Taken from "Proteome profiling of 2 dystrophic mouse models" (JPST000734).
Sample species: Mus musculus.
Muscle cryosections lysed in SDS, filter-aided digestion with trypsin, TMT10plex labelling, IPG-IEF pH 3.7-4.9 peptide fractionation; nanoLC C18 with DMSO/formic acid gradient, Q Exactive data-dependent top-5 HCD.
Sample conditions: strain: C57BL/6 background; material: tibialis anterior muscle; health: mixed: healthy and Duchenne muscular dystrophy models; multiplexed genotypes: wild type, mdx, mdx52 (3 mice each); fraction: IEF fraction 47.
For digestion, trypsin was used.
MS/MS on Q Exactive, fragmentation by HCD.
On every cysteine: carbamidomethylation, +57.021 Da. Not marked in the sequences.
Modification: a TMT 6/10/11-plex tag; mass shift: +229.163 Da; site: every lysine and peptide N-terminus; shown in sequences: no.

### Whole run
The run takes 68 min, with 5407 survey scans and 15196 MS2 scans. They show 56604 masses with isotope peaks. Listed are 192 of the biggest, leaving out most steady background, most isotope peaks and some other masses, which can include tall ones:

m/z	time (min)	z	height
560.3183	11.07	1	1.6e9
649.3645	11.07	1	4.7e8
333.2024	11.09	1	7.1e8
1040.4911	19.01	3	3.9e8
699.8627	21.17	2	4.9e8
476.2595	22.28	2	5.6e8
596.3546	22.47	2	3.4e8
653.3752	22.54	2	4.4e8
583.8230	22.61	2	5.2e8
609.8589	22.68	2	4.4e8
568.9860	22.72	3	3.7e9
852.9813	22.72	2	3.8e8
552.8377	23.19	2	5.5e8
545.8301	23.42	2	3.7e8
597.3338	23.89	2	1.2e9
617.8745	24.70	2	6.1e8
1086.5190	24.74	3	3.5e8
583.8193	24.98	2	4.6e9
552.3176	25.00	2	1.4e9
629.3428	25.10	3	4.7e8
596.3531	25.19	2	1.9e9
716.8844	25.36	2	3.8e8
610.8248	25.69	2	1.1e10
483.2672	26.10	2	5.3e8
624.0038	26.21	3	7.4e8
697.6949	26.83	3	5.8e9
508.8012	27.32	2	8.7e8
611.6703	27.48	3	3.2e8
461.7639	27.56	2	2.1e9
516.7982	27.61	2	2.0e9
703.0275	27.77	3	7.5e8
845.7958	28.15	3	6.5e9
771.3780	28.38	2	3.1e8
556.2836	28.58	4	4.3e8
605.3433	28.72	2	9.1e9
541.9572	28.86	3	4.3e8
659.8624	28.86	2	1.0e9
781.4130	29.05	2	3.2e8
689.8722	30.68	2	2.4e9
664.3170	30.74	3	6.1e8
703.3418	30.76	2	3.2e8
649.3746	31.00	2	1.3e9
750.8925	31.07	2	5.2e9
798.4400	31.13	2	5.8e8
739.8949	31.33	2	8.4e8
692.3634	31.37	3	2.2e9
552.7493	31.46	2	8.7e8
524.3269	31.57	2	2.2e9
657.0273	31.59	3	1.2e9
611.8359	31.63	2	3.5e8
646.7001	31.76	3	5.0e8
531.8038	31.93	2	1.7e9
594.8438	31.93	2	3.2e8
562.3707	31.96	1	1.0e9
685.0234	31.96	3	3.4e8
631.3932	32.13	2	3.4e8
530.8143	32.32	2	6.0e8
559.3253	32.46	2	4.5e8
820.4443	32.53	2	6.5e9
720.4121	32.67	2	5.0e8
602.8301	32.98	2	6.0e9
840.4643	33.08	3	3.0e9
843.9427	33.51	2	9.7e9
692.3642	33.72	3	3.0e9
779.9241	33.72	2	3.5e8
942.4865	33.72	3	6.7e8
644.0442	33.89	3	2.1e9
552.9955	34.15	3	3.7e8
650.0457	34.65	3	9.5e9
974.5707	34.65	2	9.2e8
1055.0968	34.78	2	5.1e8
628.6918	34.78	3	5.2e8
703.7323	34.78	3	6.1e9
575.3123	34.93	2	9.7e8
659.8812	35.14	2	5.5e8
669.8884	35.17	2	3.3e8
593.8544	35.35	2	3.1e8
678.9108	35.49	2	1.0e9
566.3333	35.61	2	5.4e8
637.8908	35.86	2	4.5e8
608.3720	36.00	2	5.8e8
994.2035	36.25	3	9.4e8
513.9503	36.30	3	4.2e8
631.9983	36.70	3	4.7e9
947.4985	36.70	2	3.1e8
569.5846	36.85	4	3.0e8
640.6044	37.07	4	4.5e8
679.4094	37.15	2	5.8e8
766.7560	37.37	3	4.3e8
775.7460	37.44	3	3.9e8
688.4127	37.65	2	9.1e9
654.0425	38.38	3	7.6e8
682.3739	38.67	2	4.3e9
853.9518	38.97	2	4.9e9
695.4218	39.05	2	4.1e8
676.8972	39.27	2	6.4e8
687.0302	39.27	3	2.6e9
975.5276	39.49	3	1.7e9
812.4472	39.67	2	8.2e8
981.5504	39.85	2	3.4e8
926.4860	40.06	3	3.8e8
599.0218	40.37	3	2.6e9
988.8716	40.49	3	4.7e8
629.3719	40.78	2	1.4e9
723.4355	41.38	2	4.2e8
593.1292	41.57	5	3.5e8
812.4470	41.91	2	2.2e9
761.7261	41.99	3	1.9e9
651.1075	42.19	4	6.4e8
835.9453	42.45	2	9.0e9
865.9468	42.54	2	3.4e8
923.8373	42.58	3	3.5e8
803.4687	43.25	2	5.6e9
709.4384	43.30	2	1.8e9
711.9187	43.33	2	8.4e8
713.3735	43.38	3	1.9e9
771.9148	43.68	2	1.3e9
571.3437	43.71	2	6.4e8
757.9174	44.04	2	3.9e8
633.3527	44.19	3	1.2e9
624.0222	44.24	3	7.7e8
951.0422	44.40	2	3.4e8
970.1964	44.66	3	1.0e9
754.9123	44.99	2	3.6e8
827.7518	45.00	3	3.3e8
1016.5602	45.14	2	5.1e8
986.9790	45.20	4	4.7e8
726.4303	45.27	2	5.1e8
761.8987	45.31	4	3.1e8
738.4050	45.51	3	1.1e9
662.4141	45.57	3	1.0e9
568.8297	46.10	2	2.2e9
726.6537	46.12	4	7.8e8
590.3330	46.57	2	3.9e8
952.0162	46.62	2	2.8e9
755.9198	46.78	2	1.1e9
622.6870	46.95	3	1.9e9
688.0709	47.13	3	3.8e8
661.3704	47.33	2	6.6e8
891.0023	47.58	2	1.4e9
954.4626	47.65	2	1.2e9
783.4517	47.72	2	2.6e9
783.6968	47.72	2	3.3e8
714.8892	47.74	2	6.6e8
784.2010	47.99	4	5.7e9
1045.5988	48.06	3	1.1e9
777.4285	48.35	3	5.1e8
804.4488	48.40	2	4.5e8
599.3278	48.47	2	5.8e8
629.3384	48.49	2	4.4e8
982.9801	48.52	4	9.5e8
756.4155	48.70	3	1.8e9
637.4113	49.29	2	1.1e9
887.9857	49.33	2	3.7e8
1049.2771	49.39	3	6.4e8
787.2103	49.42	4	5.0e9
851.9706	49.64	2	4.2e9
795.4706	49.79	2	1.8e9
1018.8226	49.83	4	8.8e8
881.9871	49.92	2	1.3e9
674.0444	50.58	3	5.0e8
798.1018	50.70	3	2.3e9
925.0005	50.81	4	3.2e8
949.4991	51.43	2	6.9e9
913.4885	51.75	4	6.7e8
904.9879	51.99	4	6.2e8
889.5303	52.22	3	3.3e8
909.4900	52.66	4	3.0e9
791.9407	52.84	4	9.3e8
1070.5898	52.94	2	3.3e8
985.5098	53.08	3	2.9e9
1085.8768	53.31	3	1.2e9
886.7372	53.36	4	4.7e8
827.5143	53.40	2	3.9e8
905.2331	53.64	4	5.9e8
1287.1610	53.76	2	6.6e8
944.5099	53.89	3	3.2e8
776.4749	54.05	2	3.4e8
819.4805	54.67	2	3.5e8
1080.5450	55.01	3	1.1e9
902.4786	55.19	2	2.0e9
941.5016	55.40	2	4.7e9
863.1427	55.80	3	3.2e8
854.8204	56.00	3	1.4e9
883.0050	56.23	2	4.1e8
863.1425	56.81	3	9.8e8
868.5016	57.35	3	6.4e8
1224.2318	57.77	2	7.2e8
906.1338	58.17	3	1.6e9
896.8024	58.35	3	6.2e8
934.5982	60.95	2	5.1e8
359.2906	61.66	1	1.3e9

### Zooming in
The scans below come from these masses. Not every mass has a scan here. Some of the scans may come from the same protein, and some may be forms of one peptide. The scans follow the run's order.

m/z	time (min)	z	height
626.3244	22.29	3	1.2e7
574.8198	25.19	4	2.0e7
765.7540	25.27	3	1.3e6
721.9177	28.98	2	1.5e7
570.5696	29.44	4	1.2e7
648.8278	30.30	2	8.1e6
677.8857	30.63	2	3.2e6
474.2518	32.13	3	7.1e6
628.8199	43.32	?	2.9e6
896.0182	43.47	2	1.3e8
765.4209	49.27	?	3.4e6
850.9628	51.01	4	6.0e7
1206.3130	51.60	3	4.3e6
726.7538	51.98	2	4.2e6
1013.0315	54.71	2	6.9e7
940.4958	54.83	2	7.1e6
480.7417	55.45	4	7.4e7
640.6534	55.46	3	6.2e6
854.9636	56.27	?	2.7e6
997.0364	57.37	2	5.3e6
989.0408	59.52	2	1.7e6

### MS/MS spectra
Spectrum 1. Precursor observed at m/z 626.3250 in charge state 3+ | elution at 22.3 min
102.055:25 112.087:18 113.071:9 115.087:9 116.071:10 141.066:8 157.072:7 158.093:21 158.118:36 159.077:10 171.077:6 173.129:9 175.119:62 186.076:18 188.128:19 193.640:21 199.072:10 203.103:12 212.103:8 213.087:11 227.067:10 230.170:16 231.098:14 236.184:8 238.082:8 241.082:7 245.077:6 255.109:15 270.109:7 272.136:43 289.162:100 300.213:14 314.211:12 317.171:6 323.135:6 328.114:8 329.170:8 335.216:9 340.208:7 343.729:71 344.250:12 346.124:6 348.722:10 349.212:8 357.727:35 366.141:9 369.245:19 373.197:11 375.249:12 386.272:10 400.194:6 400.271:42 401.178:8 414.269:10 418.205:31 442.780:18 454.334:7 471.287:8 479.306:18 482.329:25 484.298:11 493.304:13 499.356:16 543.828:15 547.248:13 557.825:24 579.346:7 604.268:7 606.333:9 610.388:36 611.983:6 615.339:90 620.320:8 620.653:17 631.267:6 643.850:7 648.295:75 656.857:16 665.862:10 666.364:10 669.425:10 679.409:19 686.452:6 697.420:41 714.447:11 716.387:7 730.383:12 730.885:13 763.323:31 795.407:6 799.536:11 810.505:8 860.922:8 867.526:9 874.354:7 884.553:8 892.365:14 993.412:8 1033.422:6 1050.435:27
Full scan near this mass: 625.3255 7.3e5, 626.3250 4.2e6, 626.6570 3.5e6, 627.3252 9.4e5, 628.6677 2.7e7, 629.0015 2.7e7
Marked peaks:
175.119,y1
289.162,y2
418.205,y3
547.248,y4
648.295,y5
763.323,y6
892.365,y7
993.412,y8
1050.435,y9
386.272,b1
193.640,b1++
499.356,b2
314.211,b3++
714.447,b4
357.727,b4++
414.269,b5++
884.553,b6
442.780,b6++
493.304,b7++
557.825,b8++
615.339,b9++
665.862,b10++
730.383,b11++
158.093,y1-NH3
272.136,y2-NH3
400.194,y3-H2O
401.178,y3-NH3
631.267,y5-NH3
874.354,y7-H2O
482.329,b2-NH3
610.388,b3-NH3
697.420,b4-NH3
348.722,b4-H2O++
349.212,b4-NH3++
810.505,b5-NH3
867.526,b6-NH3
484.298,b7-H2O++
606.333,b9-H2O++
656.857,b10-H2O++
686.452,a4
620.320,prec-H2O+++
620.653,prec-NH3+++
141.066,int. GT-H2O
159.077,int. GT
203.103,int. TE-CO
213.087,int. TE-H2O
227.067,int. EN(deam)-H2O
231.098,int. TE
245.077,int. EN(deam)
328.114,int. TEN(deam)-H2O
346.124,int. TEN(deam)
102.055,immonium E
112.087,immonium R-NH3
230.170,intact tag
666.364,b10++ M+1
730.885,b11++ M+1
Peptide: RLQSIGTEN(deam)TEENR (99%)

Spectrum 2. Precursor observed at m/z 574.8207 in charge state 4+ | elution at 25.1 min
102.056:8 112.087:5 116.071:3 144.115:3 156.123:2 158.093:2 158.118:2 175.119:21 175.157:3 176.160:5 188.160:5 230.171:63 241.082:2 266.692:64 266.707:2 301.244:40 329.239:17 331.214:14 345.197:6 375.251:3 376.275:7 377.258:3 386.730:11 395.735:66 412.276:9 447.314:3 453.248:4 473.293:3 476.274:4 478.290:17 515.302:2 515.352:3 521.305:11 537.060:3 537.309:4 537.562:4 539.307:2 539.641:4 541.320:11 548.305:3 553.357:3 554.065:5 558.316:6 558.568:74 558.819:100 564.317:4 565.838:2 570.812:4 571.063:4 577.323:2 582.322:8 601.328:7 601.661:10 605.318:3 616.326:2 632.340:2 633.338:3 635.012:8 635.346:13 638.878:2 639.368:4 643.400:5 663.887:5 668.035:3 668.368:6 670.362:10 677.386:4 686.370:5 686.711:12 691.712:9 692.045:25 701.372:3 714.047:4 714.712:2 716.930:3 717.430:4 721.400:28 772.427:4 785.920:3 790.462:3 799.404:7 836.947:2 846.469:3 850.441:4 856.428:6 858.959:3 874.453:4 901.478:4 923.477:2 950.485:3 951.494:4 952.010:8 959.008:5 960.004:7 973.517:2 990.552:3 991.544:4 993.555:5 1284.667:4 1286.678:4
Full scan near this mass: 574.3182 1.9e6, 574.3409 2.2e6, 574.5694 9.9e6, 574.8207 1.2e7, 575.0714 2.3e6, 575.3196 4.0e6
Marked peaks:
175.119,y1
266.692,y2++
331.214,y3++
790.462,y4
395.735,y4++
453.248,y5++
716.930,y8++
478.290,y8+++
521.305,y9+++
564.317,y10+++
329.239,b1
476.274,b2
605.318,b3
158.093,y1-NH3
515.352,y2-NH3
386.730,y4-H2O++
412.276,b2-CH4SO
541.320,b3-CH4SO
670.362,b4-CH4SO
799.404,b5-CH4SO
856.428,b6-CH4SO
301.244,a1
577.323,a3
558.568,prec-CH4SO++++
643.400,int. GLKD
102.056,immonium E
112.087,immonium R-NH3
230.171,intact tag
558.819,prec-CH4SO++++ M+1
717.430,y8++ M+1
Peptide: VM(ox)EEEGLKDEEKR isolated at M+1 (99%)

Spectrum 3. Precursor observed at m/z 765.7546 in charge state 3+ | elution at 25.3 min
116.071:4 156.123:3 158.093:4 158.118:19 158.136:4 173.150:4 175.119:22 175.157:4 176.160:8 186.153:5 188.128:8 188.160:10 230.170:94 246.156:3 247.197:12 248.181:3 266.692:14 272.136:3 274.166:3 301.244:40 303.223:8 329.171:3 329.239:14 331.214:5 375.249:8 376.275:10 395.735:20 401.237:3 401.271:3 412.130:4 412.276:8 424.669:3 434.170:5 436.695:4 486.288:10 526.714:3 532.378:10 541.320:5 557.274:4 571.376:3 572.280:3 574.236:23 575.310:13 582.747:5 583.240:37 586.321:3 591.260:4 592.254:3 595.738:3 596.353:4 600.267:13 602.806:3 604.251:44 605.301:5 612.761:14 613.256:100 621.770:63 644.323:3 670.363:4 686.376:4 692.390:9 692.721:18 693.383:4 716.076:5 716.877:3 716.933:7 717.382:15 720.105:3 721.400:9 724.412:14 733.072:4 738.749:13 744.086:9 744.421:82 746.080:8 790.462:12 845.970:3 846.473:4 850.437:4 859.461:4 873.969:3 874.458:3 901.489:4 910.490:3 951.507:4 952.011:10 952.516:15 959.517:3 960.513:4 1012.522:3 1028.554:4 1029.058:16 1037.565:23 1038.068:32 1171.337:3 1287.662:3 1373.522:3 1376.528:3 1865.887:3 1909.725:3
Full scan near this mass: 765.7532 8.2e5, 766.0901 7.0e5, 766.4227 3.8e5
Marked peaks:
175.119,y1
532.378,y2
266.692,y2++
331.214,y3++
790.462,y4
395.735,y4++
716.933,y8++
845.970,y10++
910.490,y11++
329.239,b1
158.093,y1-NH3
901.489,y11-H2O++
412.276,b2-CH4SO
541.320,b3-CH4SO
670.363,b4-CH4SO
301.244,a1
744.421,prec-CH4SO+++
230.170,intact tag
846.473,y10++ M+1
Peptide: VM(ox)EEEGLKDEEKR (90%)

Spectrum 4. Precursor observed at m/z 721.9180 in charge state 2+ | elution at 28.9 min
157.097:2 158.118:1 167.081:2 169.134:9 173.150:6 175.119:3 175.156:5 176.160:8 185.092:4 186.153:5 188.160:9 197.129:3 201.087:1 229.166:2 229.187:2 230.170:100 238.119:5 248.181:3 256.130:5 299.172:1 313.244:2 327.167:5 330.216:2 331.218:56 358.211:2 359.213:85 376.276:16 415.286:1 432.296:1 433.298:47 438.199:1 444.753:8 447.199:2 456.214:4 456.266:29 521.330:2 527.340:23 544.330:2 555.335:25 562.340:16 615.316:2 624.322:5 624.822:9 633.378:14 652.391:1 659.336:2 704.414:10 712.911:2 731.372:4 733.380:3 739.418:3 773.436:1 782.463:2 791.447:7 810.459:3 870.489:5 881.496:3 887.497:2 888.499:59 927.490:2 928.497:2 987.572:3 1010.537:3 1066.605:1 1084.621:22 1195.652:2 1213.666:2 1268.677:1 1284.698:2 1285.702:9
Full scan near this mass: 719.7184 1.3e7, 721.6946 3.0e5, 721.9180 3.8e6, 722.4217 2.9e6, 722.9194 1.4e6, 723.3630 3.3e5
Marked peaks:
376.276,y1
433.298,y2
562.340,y3
633.378,y4
704.414,y5
791.447,y6
888.499,y7
444.753,y7++
987.572,y8
1084.621,y9
359.213,b1
456.266,b2
555.335,b3
652.391,b4
739.418,b5
810.459,b6
881.496,b7
1010.537,b8
415.286,y2-H2O
544.330,y3-H2O
773.436,y6-H2O
870.489,y7-H2O
1066.605,y9-H2O
331.218,a1
527.340,a3
782.463,a6
712.911,prec-H2O++
157.097,int. PS-CO
167.081,int. PS-H2O
169.134,int. PV-CO
185.092,int. PS
197.129,int. PV
201.087,int. AE
238.119,int. PSA-H2O
256.130,int. PSA
327.167,int. PSAA
230.170,intact tag
Peptide: EPVPSAAEGK (99%)

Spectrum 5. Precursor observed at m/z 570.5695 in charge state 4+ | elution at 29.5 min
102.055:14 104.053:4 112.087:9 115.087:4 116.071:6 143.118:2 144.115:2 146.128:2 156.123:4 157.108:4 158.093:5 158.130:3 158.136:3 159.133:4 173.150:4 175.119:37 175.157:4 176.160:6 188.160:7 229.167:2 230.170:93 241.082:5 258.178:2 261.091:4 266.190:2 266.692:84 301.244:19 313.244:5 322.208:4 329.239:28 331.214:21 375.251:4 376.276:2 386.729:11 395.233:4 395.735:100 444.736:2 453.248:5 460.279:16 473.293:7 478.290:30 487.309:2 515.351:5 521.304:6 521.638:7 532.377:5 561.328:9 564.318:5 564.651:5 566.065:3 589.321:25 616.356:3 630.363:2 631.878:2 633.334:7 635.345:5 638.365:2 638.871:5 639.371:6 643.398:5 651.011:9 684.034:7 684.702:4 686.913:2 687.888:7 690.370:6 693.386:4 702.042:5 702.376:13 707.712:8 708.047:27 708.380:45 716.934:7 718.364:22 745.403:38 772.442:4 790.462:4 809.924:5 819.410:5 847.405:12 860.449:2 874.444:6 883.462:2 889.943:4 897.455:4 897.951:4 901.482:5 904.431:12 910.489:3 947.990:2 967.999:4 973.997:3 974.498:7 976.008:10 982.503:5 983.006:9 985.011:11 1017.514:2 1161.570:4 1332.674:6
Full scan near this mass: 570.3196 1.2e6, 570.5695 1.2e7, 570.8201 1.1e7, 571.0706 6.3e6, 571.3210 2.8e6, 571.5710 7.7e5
Relative to scan 3, this peptide measures about 15.99 Da lighter. Shared peaks include that scan's y1, y2, y2++, y3++, y4, y4++, y8++ and y11++.
Marked peaks:
175.119,y1
532.377,y2
266.692,y2++
331.214,y3++
790.462,y4
395.735,y4++
453.248,y5++
631.878,y6++
716.934,y8++
478.290,y8+++
521.304,y9+++
564.318,y10+++
910.489,y11++
976.008,y12++
651.011,y12+++
329.239,b1
460.279,b2
589.321,b3
718.364,b4
847.405,b5
904.431,b6
1017.514,b7
687.888,b8++
745.403,b9++
809.924,b10++
874.444,b11++
157.108,y1-H2O
158.093,y1-NH3
515.351,y2-NH3
258.178,y2-NH3++
322.208,y3-H2O++
386.729,y4-H2O++
444.736,y5-NH3++
901.482,y11-H2O++
301.244,a1
561.328,a3
690.370,a4
819.410,a5
566.065,prec-H2O++++
261.091,int. ME
473.293,int. KD
487.309,int. EK
643.398,int. GLKD
102.055,immonium E
104.053,immonium M
112.087,immonium R-NH3
230.170,intact tag
521.638,y9+++ M+1
564.651,y10+++ M+1
Peptide: VMEEEGLKDEEKR (99%)

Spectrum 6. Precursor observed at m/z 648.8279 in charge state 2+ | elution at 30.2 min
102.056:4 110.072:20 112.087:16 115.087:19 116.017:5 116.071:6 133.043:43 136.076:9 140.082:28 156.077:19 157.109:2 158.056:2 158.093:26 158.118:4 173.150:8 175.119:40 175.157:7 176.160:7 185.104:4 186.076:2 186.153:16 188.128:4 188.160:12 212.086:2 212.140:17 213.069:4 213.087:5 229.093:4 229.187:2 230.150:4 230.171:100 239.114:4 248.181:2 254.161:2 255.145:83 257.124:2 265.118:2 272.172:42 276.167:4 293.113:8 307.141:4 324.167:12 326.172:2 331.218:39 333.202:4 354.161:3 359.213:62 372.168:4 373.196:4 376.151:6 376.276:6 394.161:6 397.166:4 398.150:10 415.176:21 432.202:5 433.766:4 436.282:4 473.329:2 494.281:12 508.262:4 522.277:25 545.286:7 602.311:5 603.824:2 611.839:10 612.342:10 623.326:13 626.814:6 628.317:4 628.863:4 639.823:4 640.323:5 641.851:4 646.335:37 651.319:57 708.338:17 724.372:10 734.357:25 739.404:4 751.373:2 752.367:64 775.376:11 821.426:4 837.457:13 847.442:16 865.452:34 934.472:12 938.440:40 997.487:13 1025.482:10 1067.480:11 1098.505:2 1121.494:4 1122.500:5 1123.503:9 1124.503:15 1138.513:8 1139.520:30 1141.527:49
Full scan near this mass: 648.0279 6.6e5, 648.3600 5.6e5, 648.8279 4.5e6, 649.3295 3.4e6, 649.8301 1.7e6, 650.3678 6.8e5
Marked peaks:
175.119,y1
272.172,y2
432.202,y3
545.286,y4
646.335,y5
775.376,y6
938.440,y7
359.213,b1
522.277,b2
651.319,b3
752.367,b4
865.452,b5
1025.482,b6
157.109,y1-H2O
158.093,y1-NH3
254.161,y2-H2O
255.145,y2-NH3
415.176,y3-NH3
734.357,b4-H2O
847.442,b5-H2O
331.218,a1
494.281,a2
623.326,a3
724.372,a4
837.457,a5
997.487,a6
639.823,prec-H2O++
265.118,int. YE-CO
293.113,int. YE
376.151,int. YET-H2O
394.161,int. YET
102.056,immonium E
112.087,immonium R-NH3
133.043,immonium C(cam)
136.076,immonium Y
230.171,intact tag
640.323,prec-H2O++ M+1
Peptide: EYETLCPR (99%)

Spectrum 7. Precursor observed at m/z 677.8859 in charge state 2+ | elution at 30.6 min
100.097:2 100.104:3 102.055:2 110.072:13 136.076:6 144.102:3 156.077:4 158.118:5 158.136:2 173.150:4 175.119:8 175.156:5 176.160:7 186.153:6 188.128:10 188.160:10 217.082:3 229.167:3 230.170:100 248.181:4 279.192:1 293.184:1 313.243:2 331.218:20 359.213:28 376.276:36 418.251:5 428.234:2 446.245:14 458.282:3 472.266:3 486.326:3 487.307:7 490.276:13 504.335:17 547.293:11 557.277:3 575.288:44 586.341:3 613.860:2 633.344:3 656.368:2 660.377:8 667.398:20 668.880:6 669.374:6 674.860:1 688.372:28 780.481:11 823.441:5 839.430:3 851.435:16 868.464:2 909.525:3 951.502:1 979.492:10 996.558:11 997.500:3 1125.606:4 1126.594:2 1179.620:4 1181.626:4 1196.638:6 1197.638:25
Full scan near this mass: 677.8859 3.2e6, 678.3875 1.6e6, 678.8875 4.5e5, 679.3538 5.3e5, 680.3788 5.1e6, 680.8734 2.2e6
Marked peaks:
376.276,y1
504.335,y2
667.398,y3
780.481,y4
909.525,y5
996.558,y6
359.213,b1
446.245,b2
575.288,b3
688.372,b4
851.435,b5
979.492,b6
486.326,y2-H2O
487.307,y2-NH3
428.234,b2-H2O
557.277,b3-H2O
331.218,a1
418.251,a2
547.293,a3
660.377,a4
823.441,a5
951.502,a6
668.880,prec-H2O++
669.374,prec-NH3++
217.082,int. SE
102.055,immonium E
136.076,immonium Y
230.170,intact tag
Peptide: ESELYQK (99%)

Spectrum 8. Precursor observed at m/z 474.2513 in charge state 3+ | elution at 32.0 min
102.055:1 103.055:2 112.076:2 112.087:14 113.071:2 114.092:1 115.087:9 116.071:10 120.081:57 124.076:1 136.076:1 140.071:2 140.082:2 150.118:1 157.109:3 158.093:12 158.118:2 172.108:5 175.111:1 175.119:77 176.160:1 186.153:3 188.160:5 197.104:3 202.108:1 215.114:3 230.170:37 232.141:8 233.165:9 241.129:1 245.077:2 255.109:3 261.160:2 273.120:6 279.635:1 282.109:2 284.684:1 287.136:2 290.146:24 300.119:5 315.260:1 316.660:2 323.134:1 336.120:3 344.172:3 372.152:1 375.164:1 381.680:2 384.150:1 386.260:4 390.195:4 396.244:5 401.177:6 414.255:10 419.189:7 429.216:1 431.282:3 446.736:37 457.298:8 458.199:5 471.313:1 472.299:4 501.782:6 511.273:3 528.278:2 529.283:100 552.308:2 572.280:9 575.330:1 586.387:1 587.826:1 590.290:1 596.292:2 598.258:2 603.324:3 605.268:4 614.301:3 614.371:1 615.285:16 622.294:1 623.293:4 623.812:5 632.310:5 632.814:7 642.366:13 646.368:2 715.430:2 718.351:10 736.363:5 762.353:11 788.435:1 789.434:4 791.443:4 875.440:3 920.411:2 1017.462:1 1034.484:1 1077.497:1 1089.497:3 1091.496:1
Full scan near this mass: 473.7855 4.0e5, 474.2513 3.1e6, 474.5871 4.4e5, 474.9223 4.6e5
Marked peaks:
175.119,y1
290.146,y2
419.189,y3
632.310,y5
316.660,y5++
390.195,y6++
446.736,y7++
414.255,b2
529.283,b3
642.366,b4
789.434,b5
501.782,b7++
623.812,b9++
157.109,y1-H2O
158.093,y1-NH3
273.120,y2-NH3
401.177,y3-H2O
279.635,y4-NH3++
614.301,y5-H2O
615.285,y5-NH3
762.353,y6-NH3
381.680,y6-NH3++
875.440,y7-NH3
1077.497,y9-NH3
396.244,b2-H2O
511.273,b3-H2O
386.260,a2
614.371,a4
233.165,int. IF-CO
245.077,int. ED
261.160,int. IF
458.199,int. GRED
102.055,immonium E
112.087,immonium R-NH3
120.081,immonium F
230.170,intact tag
Peptide: PSDIFGREDR (99%)

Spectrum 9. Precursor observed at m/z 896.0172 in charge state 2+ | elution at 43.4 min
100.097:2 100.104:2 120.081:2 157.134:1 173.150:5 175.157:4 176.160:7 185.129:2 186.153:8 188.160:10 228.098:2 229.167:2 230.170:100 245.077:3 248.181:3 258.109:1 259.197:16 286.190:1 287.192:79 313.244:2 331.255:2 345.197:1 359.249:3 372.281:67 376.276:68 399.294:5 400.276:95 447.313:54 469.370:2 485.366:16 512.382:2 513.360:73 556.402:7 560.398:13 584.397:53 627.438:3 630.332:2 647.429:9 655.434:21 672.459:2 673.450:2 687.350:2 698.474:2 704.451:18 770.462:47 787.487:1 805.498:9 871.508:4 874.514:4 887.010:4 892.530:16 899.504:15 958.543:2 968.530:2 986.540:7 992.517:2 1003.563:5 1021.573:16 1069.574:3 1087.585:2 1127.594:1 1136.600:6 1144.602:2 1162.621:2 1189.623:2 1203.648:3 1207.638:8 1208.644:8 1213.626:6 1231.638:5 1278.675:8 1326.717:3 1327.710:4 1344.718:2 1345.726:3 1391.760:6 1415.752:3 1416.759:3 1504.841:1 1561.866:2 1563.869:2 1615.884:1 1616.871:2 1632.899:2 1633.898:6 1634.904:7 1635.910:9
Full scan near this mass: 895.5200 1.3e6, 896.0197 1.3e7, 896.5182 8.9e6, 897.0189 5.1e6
Marked peaks:
376.276,y1
447.313,y2
560.398,y3
647.429,y4
704.451,y5
805.498,y6
892.530,y7
1021.573,y8
1136.600,y9
1207.638,y10
1278.675,y11
1391.760,y12
1504.841,y13
287.192,b1
400.276,b2
513.360,b3
584.397,b4
655.434,b5
770.462,b6
899.504,b7
986.540,b8
1087.585,b9
1144.602,b10
1231.638,b11
1344.718,b12
1415.752,b13
359.249,y1-NH3
787.487,y6-H2O
874.514,y7-H2O
1003.563,y8-H2O
1189.623,y10-H2O
968.530,b8-H2O
1069.574,b9-H2O
1213.626,b11-H2O
1326.717,b12-H2O
259.197,a1
372.281,a2
485.366,a3
556.402,a4
627.438,a5
871.508,a7
958.543,a8
1203.648,a11
887.010,prec-H2O++
157.134,int. LA-CO
185.129,int. LA
245.077,int. DE
258.109,int. AAD
230.170,intact tag
1208.644,y10 M+1
1327.710,b12-H2O M+1
1345.726,b12 M+1
1416.759,b13 M+1
Peptide: GILAADESTGSIAK (99%)

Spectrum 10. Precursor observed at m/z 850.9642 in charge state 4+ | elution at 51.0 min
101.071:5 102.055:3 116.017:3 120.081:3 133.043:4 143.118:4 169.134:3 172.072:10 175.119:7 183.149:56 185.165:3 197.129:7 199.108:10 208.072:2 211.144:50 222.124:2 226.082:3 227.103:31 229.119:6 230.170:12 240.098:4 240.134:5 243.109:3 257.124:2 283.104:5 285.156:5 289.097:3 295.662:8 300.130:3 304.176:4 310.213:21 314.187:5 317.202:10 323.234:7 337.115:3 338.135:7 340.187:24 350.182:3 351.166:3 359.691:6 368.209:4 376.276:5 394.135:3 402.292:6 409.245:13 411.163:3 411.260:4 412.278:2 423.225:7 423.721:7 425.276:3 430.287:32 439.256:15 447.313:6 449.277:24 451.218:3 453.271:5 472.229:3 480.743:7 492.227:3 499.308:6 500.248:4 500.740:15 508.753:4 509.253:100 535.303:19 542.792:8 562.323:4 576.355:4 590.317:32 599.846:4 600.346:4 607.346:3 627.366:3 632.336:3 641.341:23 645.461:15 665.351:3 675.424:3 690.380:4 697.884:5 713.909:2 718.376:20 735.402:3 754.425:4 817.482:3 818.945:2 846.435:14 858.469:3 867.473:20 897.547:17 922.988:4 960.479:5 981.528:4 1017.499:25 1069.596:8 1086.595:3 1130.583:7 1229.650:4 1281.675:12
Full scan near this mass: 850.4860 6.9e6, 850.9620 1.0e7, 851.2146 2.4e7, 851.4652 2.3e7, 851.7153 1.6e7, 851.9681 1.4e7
Marked peaks:
175.119,y1
645.461,y3
323.234,y3++
897.547,y5
449.277,y5++
1069.596,y7
535.303,y7++
1281.675,y9
641.341,y9++
697.884,y10++
754.425,y11++
818.945,y12++
867.473,y13++
981.528,y15++
1086.595,y17++
317.202,b1
430.287,b2
590.317,b3
718.376,b4
846.435,b5
960.479,b6
1017.499,b7
1130.583,b8
1229.650,b9
632.336,y9-H2O++
858.469,y13-H2O++
922.988,y14-H2O++
412.278,b2-H2O
402.292,a2
562.323,a3
690.380,a4
285.156,int. NGI
300.130,int. QNG
310.213,int. IVP
340.187,int. PEI
439.256,int. PIVE
453.271,int. PEIL
665.351,int. PIVEPE
101.071,immonium Q
102.055,immonium E
133.043,immonium C(cam)
230.170,intact tag
Peptide: SICQQNGIVPIVEPEILPDGDHDLKR (99%)

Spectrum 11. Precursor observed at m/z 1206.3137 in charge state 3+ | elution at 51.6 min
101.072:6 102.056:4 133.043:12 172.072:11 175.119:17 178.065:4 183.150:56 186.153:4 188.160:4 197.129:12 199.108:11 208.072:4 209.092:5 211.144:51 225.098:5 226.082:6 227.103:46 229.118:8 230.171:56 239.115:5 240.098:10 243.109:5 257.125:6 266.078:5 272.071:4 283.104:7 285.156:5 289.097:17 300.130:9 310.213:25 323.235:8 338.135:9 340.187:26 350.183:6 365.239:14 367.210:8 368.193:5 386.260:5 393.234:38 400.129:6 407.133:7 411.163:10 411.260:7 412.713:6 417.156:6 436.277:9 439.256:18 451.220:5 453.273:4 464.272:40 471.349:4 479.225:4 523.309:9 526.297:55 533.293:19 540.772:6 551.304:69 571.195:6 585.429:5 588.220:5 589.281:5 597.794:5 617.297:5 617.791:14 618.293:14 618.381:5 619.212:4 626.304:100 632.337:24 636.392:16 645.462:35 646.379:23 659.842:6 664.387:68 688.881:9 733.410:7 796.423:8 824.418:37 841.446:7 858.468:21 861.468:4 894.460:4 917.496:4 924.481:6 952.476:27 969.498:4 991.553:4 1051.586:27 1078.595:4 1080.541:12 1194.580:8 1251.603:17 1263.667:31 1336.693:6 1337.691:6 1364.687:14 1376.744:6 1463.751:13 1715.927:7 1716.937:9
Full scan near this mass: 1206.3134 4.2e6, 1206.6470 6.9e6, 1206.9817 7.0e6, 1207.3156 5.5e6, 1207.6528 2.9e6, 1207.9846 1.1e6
Marked peaks:
175.119,y1
645.462,y3
323.235,y3++
1051.586,y7
526.297,y7++
1263.667,y9
632.337,y9++
1376.744,y10
688.881,y10++
1715.927,y13
858.468,y13++
393.234,b1
464.272,b2
551.304,b3
664.387,b4
824.418,b5
952.476,b6
1080.541,b7
1194.580,b8
1251.603,b9
1364.687,b10
1463.751,b11
533.293,b3-H2O
646.379,b4-H2O
365.239,a1
436.277,a2
523.309,a3
636.392,a4
796.423,a5
924.481,a6
1336.693,a10
172.072,int. NG
183.150,int. PI-CO
197.129,int. VP
199.108,int. EP-CO
209.092,int. EP-H2O
211.144,int. PI
227.103,int. EP
229.118,int. VE
243.109,int. QN
257.125,int. QQ
285.156,int. NGI
289.097,int. CQ
300.130,int. QNG
310.213,int. IVP
340.187,int. PEI
407.133,int. DGD(-h2o)H
417.156,int. CQQ
439.256,int. PIVE
453.273,int. PEIL
471.349,int. LK
619.212,int. PDGD(-h2o)HD
101.072,immonium Q
102.056,immonium E
133.043,immonium C(cam)
230.171,intact tag
1337.691,a10 M+1
1716.937,y13 M+1
Peptide: YASICQQNGIVPIVEPEILPDGD(-h2o)HDLKR (45%); YASICQQNGIVPIVEPEILPDGDHD(-h2o)LKR (45%)

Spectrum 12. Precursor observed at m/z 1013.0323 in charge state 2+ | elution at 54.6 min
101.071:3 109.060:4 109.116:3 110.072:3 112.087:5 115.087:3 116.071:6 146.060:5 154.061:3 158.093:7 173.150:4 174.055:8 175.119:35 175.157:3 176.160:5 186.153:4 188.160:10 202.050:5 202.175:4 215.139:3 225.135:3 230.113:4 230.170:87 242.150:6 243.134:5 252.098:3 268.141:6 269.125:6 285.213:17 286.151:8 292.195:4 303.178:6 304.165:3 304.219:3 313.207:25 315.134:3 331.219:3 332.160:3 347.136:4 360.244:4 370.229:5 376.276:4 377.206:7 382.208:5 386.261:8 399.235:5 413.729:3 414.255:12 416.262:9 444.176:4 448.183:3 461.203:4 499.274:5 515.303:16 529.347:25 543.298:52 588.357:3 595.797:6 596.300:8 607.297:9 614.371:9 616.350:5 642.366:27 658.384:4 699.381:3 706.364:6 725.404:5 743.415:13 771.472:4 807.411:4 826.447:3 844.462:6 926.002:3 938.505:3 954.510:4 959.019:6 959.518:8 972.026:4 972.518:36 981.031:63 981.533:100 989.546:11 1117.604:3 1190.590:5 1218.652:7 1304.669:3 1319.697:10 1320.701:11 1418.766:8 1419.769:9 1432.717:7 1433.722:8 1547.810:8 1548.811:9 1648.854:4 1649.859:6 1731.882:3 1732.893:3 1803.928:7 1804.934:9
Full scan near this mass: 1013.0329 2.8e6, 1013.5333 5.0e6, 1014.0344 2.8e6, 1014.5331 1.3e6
Marked peaks:
175.119,y1
303.178,y2
416.262,y3
529.347,y4
658.384,y5
771.472,y6
989.546,y7
1117.604,y8
1218.652,y9
1319.697,y10
1418.766,y11
1547.810,y12
1648.854,y13
377.206,b1
607.297,b3
706.364,b4
807.411,b5
158.093,y1-NH3
286.151,y2-NH3
399.235,y3-NH3
972.518,y7-NH3
414.255,b2-CH4SO
543.298,b3-CH4SO
642.366,b4-CH4SO
743.415,b5-CH4SO
844.462,b6-CH4SO
1190.590,b8-CH4SO
1432.717,b10-CH4SO
981.031,prec-CH4SO++
448.183,int. TQW(diox)
461.203,int. W(diox)LE
101.071,immonium Q
112.087,immonium R-NH3
230.170,intact tag
981.533,prec-CH4SO++ M+1
1320.701,y10 M+1
1419.769,y11 M+1
1433.722,b10-CH4SO M+1
1548.811,y12 M+1
1649.859,y13 M+1
Peptide: M(ox)TEVTTQW(diox)LEILQR (90%)

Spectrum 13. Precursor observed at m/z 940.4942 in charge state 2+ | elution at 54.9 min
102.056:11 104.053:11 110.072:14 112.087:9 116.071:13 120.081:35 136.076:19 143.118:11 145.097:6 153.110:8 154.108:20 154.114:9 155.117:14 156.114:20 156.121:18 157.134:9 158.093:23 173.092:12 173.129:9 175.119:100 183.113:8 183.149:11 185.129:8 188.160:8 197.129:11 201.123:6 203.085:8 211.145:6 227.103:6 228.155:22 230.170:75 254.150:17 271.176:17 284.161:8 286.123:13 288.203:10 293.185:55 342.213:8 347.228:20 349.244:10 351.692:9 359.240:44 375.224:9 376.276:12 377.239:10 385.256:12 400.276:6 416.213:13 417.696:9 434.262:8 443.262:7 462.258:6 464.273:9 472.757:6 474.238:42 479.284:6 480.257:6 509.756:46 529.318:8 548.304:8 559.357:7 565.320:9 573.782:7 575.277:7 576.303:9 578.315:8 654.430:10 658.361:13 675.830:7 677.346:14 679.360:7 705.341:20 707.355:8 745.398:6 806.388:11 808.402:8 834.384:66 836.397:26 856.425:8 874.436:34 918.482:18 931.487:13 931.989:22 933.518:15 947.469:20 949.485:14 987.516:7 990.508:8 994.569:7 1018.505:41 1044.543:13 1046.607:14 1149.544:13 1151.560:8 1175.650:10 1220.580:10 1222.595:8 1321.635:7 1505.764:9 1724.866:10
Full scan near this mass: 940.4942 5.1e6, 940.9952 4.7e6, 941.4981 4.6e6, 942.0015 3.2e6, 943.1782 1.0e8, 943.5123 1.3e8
Marked peaks: none made
Peptide: no reliable match

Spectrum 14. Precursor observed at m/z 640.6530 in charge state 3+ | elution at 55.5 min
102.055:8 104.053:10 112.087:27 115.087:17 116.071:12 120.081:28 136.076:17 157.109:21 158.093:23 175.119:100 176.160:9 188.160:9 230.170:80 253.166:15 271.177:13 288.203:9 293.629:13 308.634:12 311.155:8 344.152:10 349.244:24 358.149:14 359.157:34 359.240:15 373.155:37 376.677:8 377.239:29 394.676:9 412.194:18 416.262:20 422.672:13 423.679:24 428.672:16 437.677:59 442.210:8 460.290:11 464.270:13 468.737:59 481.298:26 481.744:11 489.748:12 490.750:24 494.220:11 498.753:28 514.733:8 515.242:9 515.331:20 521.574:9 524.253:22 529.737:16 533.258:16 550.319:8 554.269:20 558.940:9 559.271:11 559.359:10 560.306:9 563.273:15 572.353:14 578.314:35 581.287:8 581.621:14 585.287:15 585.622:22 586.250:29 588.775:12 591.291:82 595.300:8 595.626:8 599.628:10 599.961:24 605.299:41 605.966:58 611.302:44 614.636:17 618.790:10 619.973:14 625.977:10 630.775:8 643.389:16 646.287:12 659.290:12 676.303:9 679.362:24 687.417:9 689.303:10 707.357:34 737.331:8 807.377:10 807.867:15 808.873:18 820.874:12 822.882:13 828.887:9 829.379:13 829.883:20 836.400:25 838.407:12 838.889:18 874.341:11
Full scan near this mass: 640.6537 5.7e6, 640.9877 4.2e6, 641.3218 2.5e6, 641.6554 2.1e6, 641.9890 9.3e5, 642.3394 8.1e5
Marked peaks:
175.119,y1
288.203,y2
359.240,y3
460.290,y4
559.359,y5
515.242,y14+++
377.239,b1
464.270,b2
578.314,b3
874.341,b5
157.109,y1-H2O
158.093,y1-NH3
271.177,y2-NH3
560.306,b3-H2O
349.244,a1
550.319,a3
102.055,immonium E
104.053,immonium M
112.087,immonium R-NH3
120.081,immonium F
230.170,intact tag
Peptide: FSNEEIAMATVTALR with a calcium ion in place of two protons (+37.947 Da); the site is not settled (90%)

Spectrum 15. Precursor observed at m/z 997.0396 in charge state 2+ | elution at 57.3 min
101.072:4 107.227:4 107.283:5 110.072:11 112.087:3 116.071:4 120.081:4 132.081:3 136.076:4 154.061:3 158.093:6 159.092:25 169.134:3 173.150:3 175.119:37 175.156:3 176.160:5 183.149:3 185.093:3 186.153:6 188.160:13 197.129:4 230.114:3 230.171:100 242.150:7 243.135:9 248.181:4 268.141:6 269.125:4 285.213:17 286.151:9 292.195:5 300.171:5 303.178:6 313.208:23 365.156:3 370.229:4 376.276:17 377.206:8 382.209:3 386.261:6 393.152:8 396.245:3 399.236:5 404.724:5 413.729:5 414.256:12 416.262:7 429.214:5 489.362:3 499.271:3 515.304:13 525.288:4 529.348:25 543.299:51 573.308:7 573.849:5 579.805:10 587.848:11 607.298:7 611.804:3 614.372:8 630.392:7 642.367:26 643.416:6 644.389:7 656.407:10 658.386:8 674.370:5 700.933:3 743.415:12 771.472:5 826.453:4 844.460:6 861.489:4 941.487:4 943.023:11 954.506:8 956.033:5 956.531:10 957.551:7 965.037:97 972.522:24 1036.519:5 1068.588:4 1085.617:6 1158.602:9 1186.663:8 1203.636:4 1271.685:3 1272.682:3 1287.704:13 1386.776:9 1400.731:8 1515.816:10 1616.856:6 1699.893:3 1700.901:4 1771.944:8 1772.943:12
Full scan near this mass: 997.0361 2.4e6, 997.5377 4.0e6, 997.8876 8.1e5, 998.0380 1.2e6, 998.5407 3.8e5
Against scan 12, the neutral mass is about 31.99 Da lighter. Shared peaks include that scan's b1, b3, y1, y2, y3, y4, y5 and y6. Shifted by that mass: scan 12's y7 to 957.551, y8 to 1085.617, y9 to 1186.663, y10 to 1287.704, y11 to 1386.776.
Marked peaks:
175.119,y1
303.178,y2
416.262,y3
529.348,y4
658.386,y5
771.472,y6
957.551,y7
1085.617,y8
1186.663,y9
1287.704,y10
1386.776,y11
1515.816,y12
1616.856,y13
377.206,b1
607.298,b3
1036.519,b7
158.093,y1-NH3
286.151,y2-NH3
399.236,y3-NH3
1068.588,y8-NH3
414.256,b2-CH4SO
543.299,b3-CH4SO
642.367,b4-CH4SO
743.415,b5-CH4SO
844.460,b6-CH4SO
972.522,b7-CH4SO
1158.602,b8-CH4SO
1271.685,b9-CH4SO
1400.731,b10-CH4SO
965.037,prec-CH4SO++
429.214,int. WLE
101.072,immonium Q
112.087,immonium R-NH3
159.092,immonium W
230.171,intact tag
1272.682,b9-CH4SO M+1
Peptide: M(ox)TEVTTQWLEILQR (99%)

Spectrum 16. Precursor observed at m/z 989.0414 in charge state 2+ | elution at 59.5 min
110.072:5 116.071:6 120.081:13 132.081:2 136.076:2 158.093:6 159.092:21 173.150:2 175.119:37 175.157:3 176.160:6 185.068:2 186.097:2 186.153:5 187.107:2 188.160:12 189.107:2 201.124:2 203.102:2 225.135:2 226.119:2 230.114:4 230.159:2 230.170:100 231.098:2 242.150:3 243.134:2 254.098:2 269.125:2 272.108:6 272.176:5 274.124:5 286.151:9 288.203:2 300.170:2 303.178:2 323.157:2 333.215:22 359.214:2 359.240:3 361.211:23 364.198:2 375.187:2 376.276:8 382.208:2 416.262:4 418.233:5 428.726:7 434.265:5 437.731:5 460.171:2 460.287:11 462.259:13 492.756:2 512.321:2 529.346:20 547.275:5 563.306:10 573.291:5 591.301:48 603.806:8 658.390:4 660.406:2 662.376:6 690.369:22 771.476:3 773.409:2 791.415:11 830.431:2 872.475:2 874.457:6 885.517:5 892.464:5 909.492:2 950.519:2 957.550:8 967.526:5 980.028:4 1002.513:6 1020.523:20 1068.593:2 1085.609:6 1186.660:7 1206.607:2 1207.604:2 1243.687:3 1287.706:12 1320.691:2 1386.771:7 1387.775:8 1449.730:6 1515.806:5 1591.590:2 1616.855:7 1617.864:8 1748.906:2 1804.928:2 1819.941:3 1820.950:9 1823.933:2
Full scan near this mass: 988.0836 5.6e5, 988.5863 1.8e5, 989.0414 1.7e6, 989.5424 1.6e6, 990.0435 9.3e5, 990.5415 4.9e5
Compared with scan 15, this peptide measures about 16.00 Da lighter. Shared peaks include scan 15's y6, y7, y8, y9, y10, y11, y12 and y13. Shifted by that mass: that scan's b1 to 361.211, b3 to 591.301, b7 to 1020.523.
Marked peaks:
175.119,y1
303.178,y2
416.262,y3
529.346,y4
658.390,y5
771.476,y6
957.550,y7
1085.609,y8
1186.660,y9
1287.706,y10
1386.771,y11
1515.806,y12
1616.855,y13
361.211,b1
462.259,b2
591.301,b3
690.369,b4
791.415,b5
892.464,b6
1020.523,b7
1206.607,b8
158.093,y1-NH3
286.151,y2-NH3
512.321,y4-NH3
1068.593,y8-NH3
573.291,b3-H2O
773.409,b5-H2O
874.457,b6-H2O
1002.513,b7-H2O
333.215,a1
434.265,a2
563.306,a3
662.376,a4
980.028,prec-H2O++
201.124,int. VT
203.102,int. TT
230.114,int. TQ
231.098,int. TE
242.150,int. LQ
243.134,int. LE
272.176,int. WL-CO
300.170,int. WL
159.092,immonium W
230.170,intact tag
1207.604,b8 M+1
1387.775,y11 M+1
1617.864,y13 M+1
Peptide: MTEVTTQWLEILQR (99%)

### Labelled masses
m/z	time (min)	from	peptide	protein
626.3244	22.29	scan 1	RLQSIGTEN(deam)TEENR	Aldoa
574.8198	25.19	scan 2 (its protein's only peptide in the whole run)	VM(ox)EEEGLKDEEKR isolated at M+1	Stk38 (rests on one peptide)
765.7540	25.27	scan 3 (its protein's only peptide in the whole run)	VM(ox)EEEGLKDEEKR	Stk38 (rests on one peptide)
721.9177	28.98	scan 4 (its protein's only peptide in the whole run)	EPVPSAAEGK	Cavin2 (rests on one peptide)
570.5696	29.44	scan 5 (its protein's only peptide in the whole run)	VMEEEGLKDEEKR	Stk38 (rests on one peptide)
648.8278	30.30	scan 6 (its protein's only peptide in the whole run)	EYETLCPR	Fbn2 (rests on one peptide)
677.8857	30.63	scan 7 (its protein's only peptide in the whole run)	ESELYQK	Pold1 (rests on one peptide)
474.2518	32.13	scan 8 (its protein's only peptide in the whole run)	PSDIFGREDR	Ndufa9 (rests on one peptide)
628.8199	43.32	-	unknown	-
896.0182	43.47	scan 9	GILAADESTGSIAK	Aldoa
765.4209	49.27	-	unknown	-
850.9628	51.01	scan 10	SICQQNGIVPIVEPEILPDGDHDLKR	Aldoa (or a close relative)
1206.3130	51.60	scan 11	YASICQQNGIVPIVEPEILPDGD(-h2o)HDLKR (site uncertain)	Aldoa (or a close relative)
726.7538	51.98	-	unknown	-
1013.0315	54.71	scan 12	M(ox)TEVTTQW(diox)LEILQR	Unc45b
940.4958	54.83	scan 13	unknown	-
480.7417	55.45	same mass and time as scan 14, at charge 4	FSNEEIAMATVTALR plus a calcium ion in place of two protons (+37.947 Da), site not determined	Aldoa
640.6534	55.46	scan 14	FSNEEIAMATVTALR, carrying a calcium ion in place of two protons (+37.947 Da) at an undetermined site	Aldoa
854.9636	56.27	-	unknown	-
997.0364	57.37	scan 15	M(ox)TEVTTQWLEILQR	Unc45b
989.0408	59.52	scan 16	MTEVTTQWLEILQR	Unc45b

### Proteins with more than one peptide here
- Scans 1, 9, 10, 11 and 14: 5 peptides of Fructose-bisphosphate aldolase A (Aldoa, P05064). These scans cover residues 29-56, 174-201 and 244-258 of its 364 residues. 2 of the peptides could also come from a close relative.